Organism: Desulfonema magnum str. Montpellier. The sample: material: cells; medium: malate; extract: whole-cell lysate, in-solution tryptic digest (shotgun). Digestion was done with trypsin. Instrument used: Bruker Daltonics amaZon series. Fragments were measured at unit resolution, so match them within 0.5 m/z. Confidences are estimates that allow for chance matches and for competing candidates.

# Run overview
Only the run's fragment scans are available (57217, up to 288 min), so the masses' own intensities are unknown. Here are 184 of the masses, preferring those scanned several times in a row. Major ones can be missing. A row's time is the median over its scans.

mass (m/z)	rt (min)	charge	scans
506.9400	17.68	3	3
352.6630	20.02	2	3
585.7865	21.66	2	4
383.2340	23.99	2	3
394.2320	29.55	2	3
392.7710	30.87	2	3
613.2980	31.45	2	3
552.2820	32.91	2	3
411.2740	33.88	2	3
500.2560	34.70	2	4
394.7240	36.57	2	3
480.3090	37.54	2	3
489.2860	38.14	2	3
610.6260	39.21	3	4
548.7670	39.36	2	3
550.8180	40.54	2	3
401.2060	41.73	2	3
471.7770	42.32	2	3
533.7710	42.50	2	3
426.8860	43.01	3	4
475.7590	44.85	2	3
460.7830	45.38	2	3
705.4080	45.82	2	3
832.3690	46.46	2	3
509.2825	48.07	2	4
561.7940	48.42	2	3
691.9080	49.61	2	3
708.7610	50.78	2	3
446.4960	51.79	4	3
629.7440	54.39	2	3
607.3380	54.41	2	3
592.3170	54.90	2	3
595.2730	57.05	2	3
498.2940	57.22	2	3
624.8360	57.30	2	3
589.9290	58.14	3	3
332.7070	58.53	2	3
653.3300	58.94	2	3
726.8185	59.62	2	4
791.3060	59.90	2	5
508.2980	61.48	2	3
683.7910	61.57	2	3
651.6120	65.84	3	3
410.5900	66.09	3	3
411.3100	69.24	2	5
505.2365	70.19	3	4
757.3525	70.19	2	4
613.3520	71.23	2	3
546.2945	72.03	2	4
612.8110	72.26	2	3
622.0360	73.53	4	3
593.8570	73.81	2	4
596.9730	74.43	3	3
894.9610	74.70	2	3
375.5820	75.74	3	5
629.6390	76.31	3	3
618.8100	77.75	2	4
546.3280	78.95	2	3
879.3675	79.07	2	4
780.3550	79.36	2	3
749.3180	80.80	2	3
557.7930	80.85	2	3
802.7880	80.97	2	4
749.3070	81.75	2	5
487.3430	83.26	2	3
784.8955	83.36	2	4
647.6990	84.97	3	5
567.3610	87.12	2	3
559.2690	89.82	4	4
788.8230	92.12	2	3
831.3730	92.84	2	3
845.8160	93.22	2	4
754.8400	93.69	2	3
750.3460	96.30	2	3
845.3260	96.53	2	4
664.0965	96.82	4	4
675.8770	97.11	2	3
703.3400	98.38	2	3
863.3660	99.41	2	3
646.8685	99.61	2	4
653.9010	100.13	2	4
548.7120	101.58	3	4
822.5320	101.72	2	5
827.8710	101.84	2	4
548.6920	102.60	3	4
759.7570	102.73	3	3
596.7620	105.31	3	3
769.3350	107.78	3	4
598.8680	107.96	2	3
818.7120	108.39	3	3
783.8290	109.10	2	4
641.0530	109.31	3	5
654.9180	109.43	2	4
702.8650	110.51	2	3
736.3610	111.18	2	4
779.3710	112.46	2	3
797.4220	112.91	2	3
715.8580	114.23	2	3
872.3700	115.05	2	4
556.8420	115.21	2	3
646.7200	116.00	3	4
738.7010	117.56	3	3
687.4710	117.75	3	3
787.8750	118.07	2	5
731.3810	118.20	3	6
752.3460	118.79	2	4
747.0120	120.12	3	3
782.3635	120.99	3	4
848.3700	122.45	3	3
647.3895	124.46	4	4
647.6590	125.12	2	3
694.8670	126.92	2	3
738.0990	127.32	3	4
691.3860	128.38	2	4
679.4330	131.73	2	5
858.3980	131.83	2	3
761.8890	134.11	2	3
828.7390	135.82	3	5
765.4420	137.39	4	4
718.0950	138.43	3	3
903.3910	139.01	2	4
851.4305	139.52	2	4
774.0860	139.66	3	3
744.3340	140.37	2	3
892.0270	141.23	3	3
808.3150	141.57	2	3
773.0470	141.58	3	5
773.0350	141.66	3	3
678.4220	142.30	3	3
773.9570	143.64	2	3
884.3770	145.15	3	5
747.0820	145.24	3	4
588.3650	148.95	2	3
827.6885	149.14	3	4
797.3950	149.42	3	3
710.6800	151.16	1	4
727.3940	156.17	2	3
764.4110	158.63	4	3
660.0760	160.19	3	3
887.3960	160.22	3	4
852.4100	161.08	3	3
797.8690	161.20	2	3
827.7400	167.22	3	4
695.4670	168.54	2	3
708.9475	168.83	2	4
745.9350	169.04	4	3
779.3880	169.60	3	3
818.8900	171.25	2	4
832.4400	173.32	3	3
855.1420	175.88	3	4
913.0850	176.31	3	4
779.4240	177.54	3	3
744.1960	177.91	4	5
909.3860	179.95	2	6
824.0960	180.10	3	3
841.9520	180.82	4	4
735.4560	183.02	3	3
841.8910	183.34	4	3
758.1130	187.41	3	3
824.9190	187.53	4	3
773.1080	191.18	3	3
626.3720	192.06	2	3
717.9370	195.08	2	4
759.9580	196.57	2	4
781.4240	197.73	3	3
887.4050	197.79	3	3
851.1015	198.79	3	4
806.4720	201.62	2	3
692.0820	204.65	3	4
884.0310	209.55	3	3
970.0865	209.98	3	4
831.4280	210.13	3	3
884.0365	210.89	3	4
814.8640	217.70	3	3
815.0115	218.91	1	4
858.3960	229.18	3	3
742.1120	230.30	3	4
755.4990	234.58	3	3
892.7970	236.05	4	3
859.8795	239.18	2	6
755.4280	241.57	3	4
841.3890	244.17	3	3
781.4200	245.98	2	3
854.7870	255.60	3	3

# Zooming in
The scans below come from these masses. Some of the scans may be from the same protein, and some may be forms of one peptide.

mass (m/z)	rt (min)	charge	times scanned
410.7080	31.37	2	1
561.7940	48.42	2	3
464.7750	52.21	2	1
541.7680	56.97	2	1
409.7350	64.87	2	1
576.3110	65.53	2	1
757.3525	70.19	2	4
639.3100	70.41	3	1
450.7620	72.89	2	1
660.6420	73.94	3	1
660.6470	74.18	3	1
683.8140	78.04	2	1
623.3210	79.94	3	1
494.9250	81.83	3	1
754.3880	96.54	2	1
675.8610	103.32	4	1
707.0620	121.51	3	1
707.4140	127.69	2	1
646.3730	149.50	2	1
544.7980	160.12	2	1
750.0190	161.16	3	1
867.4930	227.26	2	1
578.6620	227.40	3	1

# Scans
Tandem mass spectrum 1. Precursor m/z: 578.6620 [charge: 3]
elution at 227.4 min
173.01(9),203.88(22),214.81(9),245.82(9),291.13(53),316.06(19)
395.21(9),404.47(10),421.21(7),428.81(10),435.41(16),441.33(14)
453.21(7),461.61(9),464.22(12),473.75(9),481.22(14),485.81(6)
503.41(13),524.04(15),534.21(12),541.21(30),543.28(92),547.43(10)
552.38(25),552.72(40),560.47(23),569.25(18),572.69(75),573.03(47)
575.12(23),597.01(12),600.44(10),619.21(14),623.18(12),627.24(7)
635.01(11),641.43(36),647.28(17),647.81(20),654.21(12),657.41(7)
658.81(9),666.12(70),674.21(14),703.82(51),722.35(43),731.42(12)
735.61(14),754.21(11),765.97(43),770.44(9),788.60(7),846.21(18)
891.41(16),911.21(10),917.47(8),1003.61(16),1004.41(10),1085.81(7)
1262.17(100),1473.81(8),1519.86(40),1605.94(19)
Annotation: 203.88 -> y2+, 291.13 -> y3+, 404.47 -> y4+, 503.41 -> y5+, 473.75 -> y10++, 547.43 -> y11++, 597.01 -> y12++, 647.81 -> y13++, 703.82 -> y14++, 1519.86 -> y15+, 441.33 -> b4+, 641.43 -> b6+, 788.60 -> b7+, 917.47 -> b8+, 552.72 -> b10++, 666.12 -> b13++, 722.35 -> b14++, 765.97 -> b15++, 770.44 -> b7-H2O+, 543.28 -> b10-H2O++, 572.69 -> precursor-H2O+++
Best match: VDLITVFESVGAVLSGK
Probability correct: 98%

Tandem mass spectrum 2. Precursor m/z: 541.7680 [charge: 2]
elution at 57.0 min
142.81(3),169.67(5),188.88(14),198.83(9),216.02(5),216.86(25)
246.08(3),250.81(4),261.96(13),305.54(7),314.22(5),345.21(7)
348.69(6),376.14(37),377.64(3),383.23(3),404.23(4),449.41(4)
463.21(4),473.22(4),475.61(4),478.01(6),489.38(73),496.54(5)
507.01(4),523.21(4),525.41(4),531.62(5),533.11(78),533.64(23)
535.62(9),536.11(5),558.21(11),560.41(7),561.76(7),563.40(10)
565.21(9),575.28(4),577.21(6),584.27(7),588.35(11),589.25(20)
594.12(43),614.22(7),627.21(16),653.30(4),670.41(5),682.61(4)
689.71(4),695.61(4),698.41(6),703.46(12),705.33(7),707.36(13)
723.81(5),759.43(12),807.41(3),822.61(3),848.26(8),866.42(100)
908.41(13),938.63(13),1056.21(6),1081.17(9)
Annotation: 261.96 -> y2+, 376.14 -> y3+, 489.38 -> y4+, 588.35 -> y5+, 703.46 -> y6+, 866.42 -> y7+, 216.86 -> b2+, 594.12 -> b5+, 707.36 -> b6+, 908.41 -> b8+, 533.11 -> precursor-H2O++, 533.64 -> precursor-NH3++
Best match: SEYDVINSR
Probability correct: 99%

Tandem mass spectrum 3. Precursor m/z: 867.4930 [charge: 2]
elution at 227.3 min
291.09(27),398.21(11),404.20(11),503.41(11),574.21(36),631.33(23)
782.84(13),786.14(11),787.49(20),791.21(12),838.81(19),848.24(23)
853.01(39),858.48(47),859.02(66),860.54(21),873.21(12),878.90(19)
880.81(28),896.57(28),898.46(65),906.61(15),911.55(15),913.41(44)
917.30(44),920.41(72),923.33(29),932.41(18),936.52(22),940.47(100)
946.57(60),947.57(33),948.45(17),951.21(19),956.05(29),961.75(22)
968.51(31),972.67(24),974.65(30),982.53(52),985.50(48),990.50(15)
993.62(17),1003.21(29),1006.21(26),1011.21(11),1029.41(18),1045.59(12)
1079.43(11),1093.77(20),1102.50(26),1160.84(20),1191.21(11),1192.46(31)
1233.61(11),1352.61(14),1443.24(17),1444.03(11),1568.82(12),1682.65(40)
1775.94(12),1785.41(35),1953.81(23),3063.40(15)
The same neutral mass as scan 1, in a different charge state and at about the same time. Shared peaks include scan 1's b8+, y3+, y4+ and y5+.
Annotation: 291.09 -> y3+, 404.20 -> y4+, 503.41 -> y5+, 574.21 -> y6+, 631.33 -> y7+, 946.57 -> y10+, 1192.46 -> y12+, 917.30 -> b8+, 858.48 -> precursor-H2O++, 947.57 -> y10+ isotope
Best match: VDLITVFESVGAVLSGK
Probability correct: 99%

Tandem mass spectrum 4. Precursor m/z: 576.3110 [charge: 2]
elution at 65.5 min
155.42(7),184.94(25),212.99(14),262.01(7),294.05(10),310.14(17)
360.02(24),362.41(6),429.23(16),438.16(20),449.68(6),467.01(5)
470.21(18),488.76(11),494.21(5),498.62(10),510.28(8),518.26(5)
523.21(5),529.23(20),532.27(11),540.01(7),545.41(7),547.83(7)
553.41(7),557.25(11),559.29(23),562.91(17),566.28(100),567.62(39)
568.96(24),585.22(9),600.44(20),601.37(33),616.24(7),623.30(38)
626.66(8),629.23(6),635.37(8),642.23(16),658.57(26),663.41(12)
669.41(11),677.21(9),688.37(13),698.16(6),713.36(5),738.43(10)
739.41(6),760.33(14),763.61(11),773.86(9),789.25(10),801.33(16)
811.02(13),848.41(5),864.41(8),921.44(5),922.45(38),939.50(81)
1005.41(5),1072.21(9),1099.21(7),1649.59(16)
Annotation: 510.28 -> y4+, 623.30 -> y5+, 738.43 -> y6+, 939.50 -> y8+, 470.21 -> y8++, 212.99 -> b2+, 529.23 -> b5+, 642.23 -> b6+, 713.36 -> b7+, 1005.41 -> b9+, 921.44 -> y8-H2O+, 922.45 -> y8-NH3+, 310.14 -> y2+ or b3-NH3+, 567.62 -> precursor-H2O++, 739.41 -> y6+ isotope
Best match: VINSDLAEYK
Probability correct: 99%

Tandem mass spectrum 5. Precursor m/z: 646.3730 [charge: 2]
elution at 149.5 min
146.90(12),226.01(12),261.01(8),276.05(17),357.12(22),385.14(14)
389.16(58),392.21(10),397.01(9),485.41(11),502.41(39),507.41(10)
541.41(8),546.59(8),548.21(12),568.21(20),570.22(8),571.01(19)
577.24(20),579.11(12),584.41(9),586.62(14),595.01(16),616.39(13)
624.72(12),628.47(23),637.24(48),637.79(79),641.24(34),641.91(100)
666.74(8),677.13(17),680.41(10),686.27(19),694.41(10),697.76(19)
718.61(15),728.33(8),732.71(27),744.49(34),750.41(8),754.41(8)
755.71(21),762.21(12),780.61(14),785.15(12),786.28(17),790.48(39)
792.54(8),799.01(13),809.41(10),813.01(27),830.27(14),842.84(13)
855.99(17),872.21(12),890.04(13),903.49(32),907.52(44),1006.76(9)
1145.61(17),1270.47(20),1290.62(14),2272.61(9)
Annotation: 146.90 -> y1+, 276.05 -> y2+, 389.16 -> y3+, 502.41 -> y4+, 744.49 -> y6+, 907.52 -> y7+, 1006.76 -> y8+, 385.14 -> b4+, 548.21 -> b5+, 677.13 -> b6+, 790.48 -> b7+, 903.49 -> b8+, 1145.61 -> b10+, 485.41 -> y4-NH3+, 357.12 -> a4+, 637.79 -> precursor-H2O++
Best match: GLDVYELILEK
Probability correct: 99%

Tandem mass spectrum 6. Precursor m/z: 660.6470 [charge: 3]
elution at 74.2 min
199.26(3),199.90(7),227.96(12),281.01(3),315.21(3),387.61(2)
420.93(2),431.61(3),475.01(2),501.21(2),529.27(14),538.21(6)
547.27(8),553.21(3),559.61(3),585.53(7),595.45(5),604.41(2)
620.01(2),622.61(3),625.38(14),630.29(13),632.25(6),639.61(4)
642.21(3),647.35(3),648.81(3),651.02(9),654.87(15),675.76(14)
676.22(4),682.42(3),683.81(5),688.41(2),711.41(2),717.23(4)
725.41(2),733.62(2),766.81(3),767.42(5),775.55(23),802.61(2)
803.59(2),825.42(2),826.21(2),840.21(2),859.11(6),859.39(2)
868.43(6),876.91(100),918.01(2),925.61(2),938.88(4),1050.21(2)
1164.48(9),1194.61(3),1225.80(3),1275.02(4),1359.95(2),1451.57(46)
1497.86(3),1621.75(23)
Annotation: 547.27 -> y10++, 1164.48 -> y11+, 647.35 -> y12++, 675.76 -> y13++, 1451.57 -> y14+, 775.55 -> y15++, 1621.75 -> y16+, 876.91 -> y17++, 227.96 -> b2+, 529.27 -> b5+, 630.29 -> b6+, 538.21 -> y10-H2O++, 766.81 -> y15-H2O++, 501.21 -> a5+, 654.87 -> precursor-H2O+++
Best match: NIMAVTGEAPGFGDHHQAK
Probability correct: 99%

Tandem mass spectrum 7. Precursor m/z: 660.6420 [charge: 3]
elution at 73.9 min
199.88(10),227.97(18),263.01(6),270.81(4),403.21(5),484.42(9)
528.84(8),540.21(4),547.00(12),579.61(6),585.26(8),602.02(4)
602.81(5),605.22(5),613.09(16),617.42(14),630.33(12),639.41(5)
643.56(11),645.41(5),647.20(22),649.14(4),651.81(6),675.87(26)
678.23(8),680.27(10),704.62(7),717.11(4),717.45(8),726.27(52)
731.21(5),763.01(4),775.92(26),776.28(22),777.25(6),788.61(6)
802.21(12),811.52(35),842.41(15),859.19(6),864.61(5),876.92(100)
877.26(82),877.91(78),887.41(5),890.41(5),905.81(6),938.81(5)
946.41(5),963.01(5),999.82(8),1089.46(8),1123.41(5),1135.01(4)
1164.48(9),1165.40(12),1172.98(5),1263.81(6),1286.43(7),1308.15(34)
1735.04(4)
Same precursor as scan 6 and at about the same time. Recurring here: that scan's b2+, b6+, y10++, y11+, y12++, y13++, y15++ and y17++.
Annotation: 547.00 -> y10++, 1164.48 -> y11+, 647.20 -> y12++, 675.87 -> y13++, 726.27 -> y14++, 775.92 -> y15++, 811.52 -> y16++, 876.92 -> y17++, 585.26 -> y17+++, 227.97 -> b2+, 630.33 -> b6+, 887.41 -> b9+, 802.21 -> y16-H2O++, 613.09 -> b6-NH3+, 199.88 -> a2+ or y2-H2O+
Best match: NIMAVTGEAPGFGDHHQAK
Probability correct: 90%

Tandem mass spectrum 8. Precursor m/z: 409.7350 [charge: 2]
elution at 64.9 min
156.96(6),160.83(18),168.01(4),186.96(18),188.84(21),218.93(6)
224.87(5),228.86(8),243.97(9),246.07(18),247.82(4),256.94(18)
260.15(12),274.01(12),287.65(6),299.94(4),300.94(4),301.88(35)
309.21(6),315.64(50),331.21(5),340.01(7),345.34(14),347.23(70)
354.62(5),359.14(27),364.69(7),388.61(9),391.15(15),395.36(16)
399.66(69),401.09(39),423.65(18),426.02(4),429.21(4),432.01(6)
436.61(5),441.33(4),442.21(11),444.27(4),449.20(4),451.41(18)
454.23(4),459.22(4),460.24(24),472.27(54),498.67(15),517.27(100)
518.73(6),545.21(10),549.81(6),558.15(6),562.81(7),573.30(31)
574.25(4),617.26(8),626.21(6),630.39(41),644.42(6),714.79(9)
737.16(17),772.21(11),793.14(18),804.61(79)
Annotation: 246.07 -> y2+, 347.23 -> y3+, 460.24 -> y4+, 517.27 -> y5+, 630.39 -> y6+, 315.64 -> y6++, 359.14 -> b4+, 472.27 -> b5+, 573.30 -> b6+, 644.42 -> b7+, 442.21 -> y4-H2O+, 454.23 -> b5-H2O+, 626.21 -> b7-H2O+, 274.01 -> a3+, 444.27 -> a5+, 401.09 -> precursor-H2O++, 574.25 -> b6+ isotope
Best match: GMLGITAR
Probability correct: 99%

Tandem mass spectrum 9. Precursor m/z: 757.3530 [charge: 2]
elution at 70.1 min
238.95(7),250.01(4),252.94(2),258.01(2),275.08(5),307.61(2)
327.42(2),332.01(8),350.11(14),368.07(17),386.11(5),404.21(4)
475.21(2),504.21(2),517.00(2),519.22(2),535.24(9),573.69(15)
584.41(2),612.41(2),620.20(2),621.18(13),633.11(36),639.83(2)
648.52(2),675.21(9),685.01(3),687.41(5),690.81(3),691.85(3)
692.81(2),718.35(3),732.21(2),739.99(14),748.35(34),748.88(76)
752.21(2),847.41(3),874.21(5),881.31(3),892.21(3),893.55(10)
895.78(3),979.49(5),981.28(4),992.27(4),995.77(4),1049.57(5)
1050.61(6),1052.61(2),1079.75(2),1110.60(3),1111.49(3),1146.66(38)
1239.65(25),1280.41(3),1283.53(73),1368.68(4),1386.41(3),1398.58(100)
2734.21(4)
Annotation: 275.08 -> y2+, 404.21 -> y3+, 535.24 -> y4+, 893.55 -> y7+, 992.27 -> y8+, 1049.57 -> y9+, 1146.66 -> y10+, 573.69 -> y10++, 1283.53 -> y11+, 1398.58 -> y12+, 368.07 -> b3+, 621.18 -> b6+, 979.49 -> b9+, 1110.60 -> b10+, 1239.65 -> b11+, 620.20 -> b11++, 258.01 -> y2-NH3+, 386.11 -> y3-H2O+, 633.11 -> y11-H2O++, 690.81 -> y12-H2O++, 350.11 -> b3-H2O+, 504.21 -> b5-H2O+, 732.21 -> b7-NH3+, 675.21 -> b12-H2O++, 748.35 -> precursor-H2O++
Best match: DDHPGVQMVMEQK
Probability correct: 99%

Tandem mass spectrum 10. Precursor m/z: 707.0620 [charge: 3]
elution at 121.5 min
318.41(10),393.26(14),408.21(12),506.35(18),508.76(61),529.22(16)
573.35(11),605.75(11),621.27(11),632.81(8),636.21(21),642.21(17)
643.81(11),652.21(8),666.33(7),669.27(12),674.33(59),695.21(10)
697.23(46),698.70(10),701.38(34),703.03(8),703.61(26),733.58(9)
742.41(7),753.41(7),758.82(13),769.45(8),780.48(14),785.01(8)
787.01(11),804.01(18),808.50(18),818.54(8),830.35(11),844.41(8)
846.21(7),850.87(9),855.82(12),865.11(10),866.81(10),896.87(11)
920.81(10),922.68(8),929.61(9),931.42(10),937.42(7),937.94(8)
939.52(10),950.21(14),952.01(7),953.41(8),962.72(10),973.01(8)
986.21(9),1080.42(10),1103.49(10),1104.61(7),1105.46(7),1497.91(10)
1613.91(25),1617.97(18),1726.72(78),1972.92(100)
Annotation: 393.26 -> y3+, 506.35 -> y4+, 508.76 -> y9++, 573.35 -> y10++, 804.01 -> y14++, 896.87 -> y16++, 953.41 -> y17++, 1103.49 -> b11+, 1613.91 -> b16+, 1726.72 -> b17+, 937.94 -> b18++, 1972.92 -> b19+, 701.38 -> precursor-H2O+++, 1104.61 -> b11+ isotope
Best match: AAALGEGKFEEPSQVVIFVK
Probability correct: 99%

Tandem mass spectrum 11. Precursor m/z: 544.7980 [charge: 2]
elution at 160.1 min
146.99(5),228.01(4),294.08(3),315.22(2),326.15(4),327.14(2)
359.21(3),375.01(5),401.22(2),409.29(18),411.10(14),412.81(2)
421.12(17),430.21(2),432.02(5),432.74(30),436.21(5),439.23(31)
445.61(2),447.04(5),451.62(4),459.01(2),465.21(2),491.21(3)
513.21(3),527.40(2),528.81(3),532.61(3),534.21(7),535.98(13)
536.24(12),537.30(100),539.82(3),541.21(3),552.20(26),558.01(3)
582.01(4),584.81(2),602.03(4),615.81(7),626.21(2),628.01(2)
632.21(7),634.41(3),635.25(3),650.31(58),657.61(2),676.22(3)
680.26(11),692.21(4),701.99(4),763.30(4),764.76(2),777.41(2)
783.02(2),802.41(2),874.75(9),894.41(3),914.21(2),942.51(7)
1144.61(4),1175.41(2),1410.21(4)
Annotation: 146.99 -> y1+, 294.08 -> y2+, 409.29 -> y3+, 537.30 -> y4+, 650.31 -> y5+, 763.30 -> y6+, 432.74 -> y7++, 326.15 -> b3+, 439.23 -> b4+, 552.20 -> b5+, 680.26 -> b6+, 942.51 -> b8+, 632.21 -> y5-H2O+, 421.12 -> b4-H2O+, 534.21 -> b5-H2O+, 777.41 -> b7-H2O+, 411.10 -> a4+, 535.98 -> precursor-H2O++
Best match: (-17.03)-QITLLQDFK
Probability correct: 99%

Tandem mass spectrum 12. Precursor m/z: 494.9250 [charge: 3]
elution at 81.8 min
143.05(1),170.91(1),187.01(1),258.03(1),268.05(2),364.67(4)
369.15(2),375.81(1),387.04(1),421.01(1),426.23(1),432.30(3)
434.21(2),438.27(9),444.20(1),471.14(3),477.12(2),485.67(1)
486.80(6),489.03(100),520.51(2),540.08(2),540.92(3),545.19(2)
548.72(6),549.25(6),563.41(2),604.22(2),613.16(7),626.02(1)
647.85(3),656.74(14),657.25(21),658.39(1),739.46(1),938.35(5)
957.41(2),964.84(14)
Annotation: 364.67 -> y6++, 938.35 -> y8+, 548.72 -> y10++, 657.25 -> y12++, 438.27 -> y12+++, 647.85 -> y12-H2O++, 489.03 -> precursor-H2O+++
Best match: GLSEGTPIPDHFGR
Probability correct: 99%

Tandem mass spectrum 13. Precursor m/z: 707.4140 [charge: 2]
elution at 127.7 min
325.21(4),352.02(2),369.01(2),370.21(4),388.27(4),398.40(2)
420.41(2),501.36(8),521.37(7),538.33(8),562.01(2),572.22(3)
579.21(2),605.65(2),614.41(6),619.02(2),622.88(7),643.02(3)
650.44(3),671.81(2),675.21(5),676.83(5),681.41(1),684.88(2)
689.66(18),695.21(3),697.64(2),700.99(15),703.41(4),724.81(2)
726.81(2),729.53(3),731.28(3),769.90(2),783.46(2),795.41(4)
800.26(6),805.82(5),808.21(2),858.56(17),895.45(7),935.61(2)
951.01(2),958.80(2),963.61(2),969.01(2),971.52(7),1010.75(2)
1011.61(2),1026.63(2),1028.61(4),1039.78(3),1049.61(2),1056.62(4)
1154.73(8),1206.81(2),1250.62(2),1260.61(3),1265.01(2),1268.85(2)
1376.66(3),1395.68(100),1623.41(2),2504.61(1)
Annotation: 388.27 -> y3+, 501.36 -> y4+, 614.41 -> y5+, 729.53 -> y6+, 858.56 -> y7+, 971.52 -> y8+, 1028.61 -> y9+, 800.26 -> b8+, 1026.63 -> b10+, 1154.73 -> b11+, 370.21 -> y3-H2O+, 1011.61 -> y9-NH3+, 538.33 -> b6-H2O+, 783.46 -> b8-NH3+, 895.45 -> b9-H2O+
Best match: LGTNGIEDIIQIK
Probability correct: 99%

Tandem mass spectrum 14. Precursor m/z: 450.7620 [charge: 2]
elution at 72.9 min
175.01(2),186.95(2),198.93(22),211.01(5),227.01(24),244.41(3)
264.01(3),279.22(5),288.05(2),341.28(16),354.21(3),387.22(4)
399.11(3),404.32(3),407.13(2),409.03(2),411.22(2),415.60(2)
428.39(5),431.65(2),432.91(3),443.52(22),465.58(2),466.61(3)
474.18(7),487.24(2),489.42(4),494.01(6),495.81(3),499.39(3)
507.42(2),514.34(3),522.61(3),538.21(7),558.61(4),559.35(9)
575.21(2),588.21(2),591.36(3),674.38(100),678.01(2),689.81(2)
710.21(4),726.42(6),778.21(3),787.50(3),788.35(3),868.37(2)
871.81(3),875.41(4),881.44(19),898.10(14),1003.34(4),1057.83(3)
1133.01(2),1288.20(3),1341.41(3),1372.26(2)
Annotation: 175.01 -> y1+, 387.22 -> y3+, 559.35 -> y5+, 674.38 -> y6+, 787.50 -> y7+, 227.01 -> b2+, 399.11 -> b4+, 514.34 -> b5+, 726.42 -> b7+
Best match: ILDGDVIR
Probability correct: 99%

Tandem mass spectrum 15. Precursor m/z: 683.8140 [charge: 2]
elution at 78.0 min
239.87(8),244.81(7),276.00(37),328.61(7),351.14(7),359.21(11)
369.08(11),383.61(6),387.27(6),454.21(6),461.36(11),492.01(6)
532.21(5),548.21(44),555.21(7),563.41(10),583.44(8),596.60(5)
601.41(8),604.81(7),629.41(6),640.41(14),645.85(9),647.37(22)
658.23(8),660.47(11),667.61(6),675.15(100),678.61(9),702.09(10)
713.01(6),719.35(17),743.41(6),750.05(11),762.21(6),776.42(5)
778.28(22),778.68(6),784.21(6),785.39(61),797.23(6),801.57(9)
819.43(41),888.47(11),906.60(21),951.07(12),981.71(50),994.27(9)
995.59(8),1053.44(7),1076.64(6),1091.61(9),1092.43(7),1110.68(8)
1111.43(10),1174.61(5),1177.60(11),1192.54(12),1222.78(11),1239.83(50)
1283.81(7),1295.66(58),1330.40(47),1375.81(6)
Annotation: 276.00 -> y2+, 461.36 -> y4+, 548.21 -> y5+, 647.37 -> y6+, 778.28 -> y7+, 454.21 -> y8++, 994.27 -> y9+, 604.81 -> y11++, 819.43 -> b8+, 906.60 -> b9+, 1091.61 -> b11+, 1192.54 -> b12+, 629.41 -> y6-H2O+, 1076.64 -> y10-NH3+, 888.47 -> b9-H2O+, 1174.61 -> b12-H2O+, 675.15 -> precursor-H2O++, 1092.43 -> b11+ isotope
Best match: GTDVSEMVSNATR
Probability correct: 98%

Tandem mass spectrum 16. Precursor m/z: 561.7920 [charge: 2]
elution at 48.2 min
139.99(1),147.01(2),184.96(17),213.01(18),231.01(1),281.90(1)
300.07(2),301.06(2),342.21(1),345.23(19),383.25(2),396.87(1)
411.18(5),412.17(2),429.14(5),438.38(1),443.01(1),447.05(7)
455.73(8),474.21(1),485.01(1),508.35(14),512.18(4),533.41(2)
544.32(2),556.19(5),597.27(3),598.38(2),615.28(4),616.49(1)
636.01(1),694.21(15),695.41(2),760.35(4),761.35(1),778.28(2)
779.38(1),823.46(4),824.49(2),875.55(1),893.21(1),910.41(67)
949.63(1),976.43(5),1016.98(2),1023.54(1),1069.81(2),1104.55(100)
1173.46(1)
Annotation: 147.01 -> y1+, 345.23 -> y3+, 508.35 -> y4+, 694.21 -> y6+, 823.46 -> y7+, 910.41 -> y8+, 455.73 -> y8++, 512.18 -> y9++, 213.01 -> b2+, 429.14 -> b4+, 615.28 -> b6+, 976.43 -> b9+, 411.18 -> b4-H2O+, 597.27 -> b6-H2O+, 760.35 -> b7-H2O+, 184.96 -> a2+, 412.17 -> b4-H2O+ isotope, 695.41 -> y6+ isotope, 761.35 -> b7-H2O+ isotope, 824.49 -> y7+ isotope
Best match: VLSEGEYPTK
Probability correct: 99%

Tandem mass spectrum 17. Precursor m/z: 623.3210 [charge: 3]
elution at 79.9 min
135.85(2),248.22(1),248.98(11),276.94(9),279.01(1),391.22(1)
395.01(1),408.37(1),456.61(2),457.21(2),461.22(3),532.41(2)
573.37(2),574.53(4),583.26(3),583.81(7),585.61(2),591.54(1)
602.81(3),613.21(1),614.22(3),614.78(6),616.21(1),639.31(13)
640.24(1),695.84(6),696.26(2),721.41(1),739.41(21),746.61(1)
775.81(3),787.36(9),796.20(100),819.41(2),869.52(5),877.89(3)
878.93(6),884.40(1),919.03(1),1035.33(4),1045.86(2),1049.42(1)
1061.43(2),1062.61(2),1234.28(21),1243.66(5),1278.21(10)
Annotation: 1035.33 -> y9+, 583.26 -> y10++, 639.31 -> y11++, 695.84 -> y12++, 739.41 -> y13++, 796.20 -> y14++, 877.89 -> y15++, 276.94 -> b2+, 787.36 -> y14-H2O++, 248.98 -> a2+, 135.85 -> Imm-Y
Best match: LYNSLLENAETEDTKK
Probability correct: 99%

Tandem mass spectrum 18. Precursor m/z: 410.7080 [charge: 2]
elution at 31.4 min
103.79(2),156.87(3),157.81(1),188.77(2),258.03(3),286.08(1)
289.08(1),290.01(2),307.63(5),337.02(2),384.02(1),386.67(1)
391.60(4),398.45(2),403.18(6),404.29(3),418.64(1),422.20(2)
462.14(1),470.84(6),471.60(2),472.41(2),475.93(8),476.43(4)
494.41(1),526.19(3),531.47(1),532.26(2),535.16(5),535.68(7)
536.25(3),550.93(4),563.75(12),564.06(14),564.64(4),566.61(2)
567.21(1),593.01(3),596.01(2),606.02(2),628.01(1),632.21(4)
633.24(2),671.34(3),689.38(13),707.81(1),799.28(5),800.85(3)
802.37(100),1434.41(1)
Annotation: 632.21 -> y6+, 689.38 -> y7+, 290.01 -> b3+, 403.18 -> b4+, 532.26 -> b5+, 307.63 -> y6-H2O++, 671.34 -> y7-H2O+, 633.24 -> y6+ isotope
Best match: MGTLEAAK
Probability correct: 90%

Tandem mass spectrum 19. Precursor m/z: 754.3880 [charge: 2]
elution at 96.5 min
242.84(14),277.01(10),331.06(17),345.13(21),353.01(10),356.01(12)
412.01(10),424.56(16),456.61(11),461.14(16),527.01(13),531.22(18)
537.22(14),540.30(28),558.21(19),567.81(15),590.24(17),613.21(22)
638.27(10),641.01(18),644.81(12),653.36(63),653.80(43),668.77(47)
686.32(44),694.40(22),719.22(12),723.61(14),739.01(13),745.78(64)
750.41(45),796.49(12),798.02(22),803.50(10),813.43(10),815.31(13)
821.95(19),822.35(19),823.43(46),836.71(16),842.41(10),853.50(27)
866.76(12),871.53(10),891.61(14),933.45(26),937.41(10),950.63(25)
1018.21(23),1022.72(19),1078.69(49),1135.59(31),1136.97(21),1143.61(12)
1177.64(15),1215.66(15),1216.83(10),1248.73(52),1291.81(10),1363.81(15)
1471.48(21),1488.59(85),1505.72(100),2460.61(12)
Annotation: 331.06 -> y3+, 531.22 -> y5+, 694.40 -> y6+, 822.35 -> y8+, 950.63 -> y9+, 1078.69 -> y11+, 1135.59 -> y12+, 1248.73 -> y13+, 653.36 -> y14++, 719.22 -> y15++, 558.21 -> b7+, 686.32 -> b8+, 1177.64 -> b13+, 933.45 -> y9-NH3+, 540.30 -> b7-H2O+, 796.49 -> b10-H2O+, 345.13 -> a4+, 412.01 -> y8++ or b5-H2O+, 745.78 -> precursor-H2O++
Best match: AMGLGGAQGAYEAALK
Probability correct: 99%

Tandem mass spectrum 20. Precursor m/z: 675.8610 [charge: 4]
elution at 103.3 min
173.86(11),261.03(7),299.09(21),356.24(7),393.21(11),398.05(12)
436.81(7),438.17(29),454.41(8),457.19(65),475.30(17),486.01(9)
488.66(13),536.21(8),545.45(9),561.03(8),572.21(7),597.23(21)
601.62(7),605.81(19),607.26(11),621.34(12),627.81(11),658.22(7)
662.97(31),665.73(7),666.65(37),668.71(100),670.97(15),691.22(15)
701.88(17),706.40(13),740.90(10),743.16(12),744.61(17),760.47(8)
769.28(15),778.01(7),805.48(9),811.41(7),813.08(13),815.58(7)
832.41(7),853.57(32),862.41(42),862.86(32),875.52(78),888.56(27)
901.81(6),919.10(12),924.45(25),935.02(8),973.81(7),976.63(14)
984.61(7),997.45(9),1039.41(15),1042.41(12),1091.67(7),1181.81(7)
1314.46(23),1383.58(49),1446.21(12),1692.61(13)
Annotation: no assignments
Best match: no reliable match

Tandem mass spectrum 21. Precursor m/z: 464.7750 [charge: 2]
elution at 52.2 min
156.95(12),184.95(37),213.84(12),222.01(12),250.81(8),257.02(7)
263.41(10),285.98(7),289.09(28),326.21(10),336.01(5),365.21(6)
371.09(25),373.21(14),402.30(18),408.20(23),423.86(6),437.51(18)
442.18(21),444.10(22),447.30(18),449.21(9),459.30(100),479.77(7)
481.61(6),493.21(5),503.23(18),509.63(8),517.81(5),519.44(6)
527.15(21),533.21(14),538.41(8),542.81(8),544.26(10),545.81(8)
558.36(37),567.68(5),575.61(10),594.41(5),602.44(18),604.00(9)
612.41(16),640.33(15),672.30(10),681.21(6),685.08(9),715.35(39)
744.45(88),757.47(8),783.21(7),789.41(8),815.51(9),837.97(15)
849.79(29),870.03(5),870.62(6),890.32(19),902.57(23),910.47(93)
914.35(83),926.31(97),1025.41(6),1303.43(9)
Annotation: 289.09 -> y3+, 402.30 -> y4+, 459.30 -> y5+, 558.36 -> y6+, 744.45 -> y8+, 815.51 -> y9+, 408.20 -> y9++, 184.95 -> b2+, 371.09 -> b4+, 527.15 -> b6+, 640.33 -> b7+, 156.95 -> a2+ or y1-H2O+, 442.18 -> y5-NH3+ or a5+
Best match: IAGEVGLGGR
Probability correct: 99%

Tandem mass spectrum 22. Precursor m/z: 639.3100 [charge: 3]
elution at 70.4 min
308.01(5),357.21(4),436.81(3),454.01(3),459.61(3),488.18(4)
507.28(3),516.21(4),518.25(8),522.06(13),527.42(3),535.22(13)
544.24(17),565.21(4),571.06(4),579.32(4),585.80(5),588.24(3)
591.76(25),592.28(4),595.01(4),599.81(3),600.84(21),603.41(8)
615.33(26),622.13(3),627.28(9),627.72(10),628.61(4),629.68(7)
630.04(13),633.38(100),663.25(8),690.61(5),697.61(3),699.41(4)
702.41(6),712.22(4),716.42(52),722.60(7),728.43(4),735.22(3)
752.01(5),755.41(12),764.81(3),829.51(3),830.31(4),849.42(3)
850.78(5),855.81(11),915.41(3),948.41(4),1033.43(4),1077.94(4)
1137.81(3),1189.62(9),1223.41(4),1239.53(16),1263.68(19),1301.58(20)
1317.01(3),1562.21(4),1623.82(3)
Annotation: 518.25 -> y5+, 615.33 -> y6+, 716.42 -> y7+, 829.51 -> y8+, 516.21 -> y10++, 488.18 -> b4+, 544.24 -> b9++, 600.84 -> b10++, 1301.58 -> b11+, 728.43 -> b13++, 699.41 -> y7-NH3+, 507.28 -> y10-H2O++, 535.22 -> b9-H2O++, 591.76 -> b10-H2O++
Best match: RTDDYAYTTLTPGAENK
Probability correct: 99%

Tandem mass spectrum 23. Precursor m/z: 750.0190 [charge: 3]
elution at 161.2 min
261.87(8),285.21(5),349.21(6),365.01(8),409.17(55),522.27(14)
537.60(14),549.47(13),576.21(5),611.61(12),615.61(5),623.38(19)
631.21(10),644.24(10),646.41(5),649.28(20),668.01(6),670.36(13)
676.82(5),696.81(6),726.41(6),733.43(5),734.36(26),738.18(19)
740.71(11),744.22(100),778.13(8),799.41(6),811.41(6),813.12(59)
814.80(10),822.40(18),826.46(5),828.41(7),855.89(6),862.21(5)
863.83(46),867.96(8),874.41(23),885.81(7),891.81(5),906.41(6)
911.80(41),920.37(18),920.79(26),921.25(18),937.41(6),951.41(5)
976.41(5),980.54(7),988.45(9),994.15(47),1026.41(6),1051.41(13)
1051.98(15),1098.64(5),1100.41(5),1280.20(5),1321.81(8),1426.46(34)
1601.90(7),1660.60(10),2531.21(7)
Annotation: 409.17 -> y3+, 522.27 -> y4+, 261.87 -> y4++, 623.38 -> y5+, 822.40 -> y7+, 951.41 -> y8+, 1098.64 -> y9+, 615.61 -> y10++, 644.24 -> y11++, 799.41 -> b8+, 576.21 -> b11++, 649.28 -> b12++, 1426.46 -> b13+, 813.12 -> b15++, 863.83 -> b16++, 920.79 -> b17++, 994.15 -> b18++, 1051.41 -> b19++, 733.43 -> y6-H2O+, 734.36 -> y6-NH3+, 740.71 -> b14-H2O++ or b14-NH3++, 911.80 -> b17-H2O++ or b17-NH3++, 744.22 -> precursor-H2O+++
Best match: DHAGVGDFYGMFEAQTIFDK
Probability correct: 99%

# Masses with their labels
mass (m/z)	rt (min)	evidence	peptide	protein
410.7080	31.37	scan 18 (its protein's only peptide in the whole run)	MGTLEAAK	DsrE/F-like protein domain-containing protein (A0A975BSV2) (rests on one peptide)
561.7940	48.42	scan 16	VLSEGEYPTK	sat
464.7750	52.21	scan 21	IAGEVGLGGR	por1
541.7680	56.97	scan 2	SEYDVINSR	hcrA
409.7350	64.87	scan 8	GMLGITAR	Phenylacetate-coenzyme A ligase (A0A975BPV6)
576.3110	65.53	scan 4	VINSDLAEYK	hcrA
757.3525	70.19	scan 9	DDHPGVQMVMEQK	sat
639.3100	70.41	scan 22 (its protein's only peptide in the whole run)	RTDDYAYTTLTPGAENK	HTH domain-containing protein, Cro/C1-type and Cupin domain-containing (A0A975BPU2) (rests on one peptide)
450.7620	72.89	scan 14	ILDGDVIR	ilvD
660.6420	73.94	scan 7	NIMAVTGEAPGFGDHHQAK	Methylenetetrahydrofolate reductase (A0A975BLJ6)
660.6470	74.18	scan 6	NIMAVTGEAPGFGDHHQAK	Methylenetetrahydrofolate reductase (A0A975BLJ6)
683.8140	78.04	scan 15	GTDVSEMVSNATR	Methylenetetrahydrofolate reductase (A0A975BLJ6)
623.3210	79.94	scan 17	LYNSLLENAETEDTKK	Rubrerythrin domain-containing protein (A0A975BQ45)
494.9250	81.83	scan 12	GLSEGTPIPDHFGR	sat
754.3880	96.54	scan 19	AMGLGGAQGAYEAALK	acdA3
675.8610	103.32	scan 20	unlabelled	-
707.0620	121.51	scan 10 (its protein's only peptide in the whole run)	AAALGEGKFEEPSQVVIFVK	CGGC domain-containing protein (A0A975BUW6) (rests on one peptide)
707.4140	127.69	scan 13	LGTNGIEDIIQIK	mdh1
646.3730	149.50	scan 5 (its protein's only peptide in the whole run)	GLDVYELILEK	glmS (rests on one peptide)
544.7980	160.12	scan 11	(-17.03)-QITLLQDFK	Phenylacetate-coenzyme A ligase (A0A975BPV6)
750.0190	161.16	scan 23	DHAGVGDFYGMFEAQTIFDK	sat
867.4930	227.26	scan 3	VDLITVFESVGAVLSGK	ilvD
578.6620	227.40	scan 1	VDLITVFESVGAVLSGK	ilvD

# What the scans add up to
- Scans 1, 3 and 14: 2 peptides of Dihydroxy-acid dehydratase (ilvD, A0A975BHA7). These scans cover residues 157-173 and 356-363 of its 553 residues.
- Scans 2 and 4: 2 peptides of 4-hydroxybenzoyl-CoA reductase, alpha subunit (hcrA, A0A975BW57). These scans cover residues 2-10 and 702-711 of its 786 residues.
- Scans 6, 7 and 15: 2 peptides of Methylenetetrahydrofolate reductase (dnm_033720, A0A975BLJ6). These scans cover residues 23-35 and 99-117 of its 289 residues.
- Scans 8 and 11: 2 peptides of Phenylacetate-coenzyme A ligase (dnm_055680, A0A975BPV6). These scans cover residues 166-174 and 400-407 of its 433 residues.
- Scans 9, 12, 16 and 23: 4 peptides of sulfate adenylyltransferase (sat, A0A975BU56). These scans cover residues 155-167, 177-186, 309-328 and 382-395 of its 424 residues.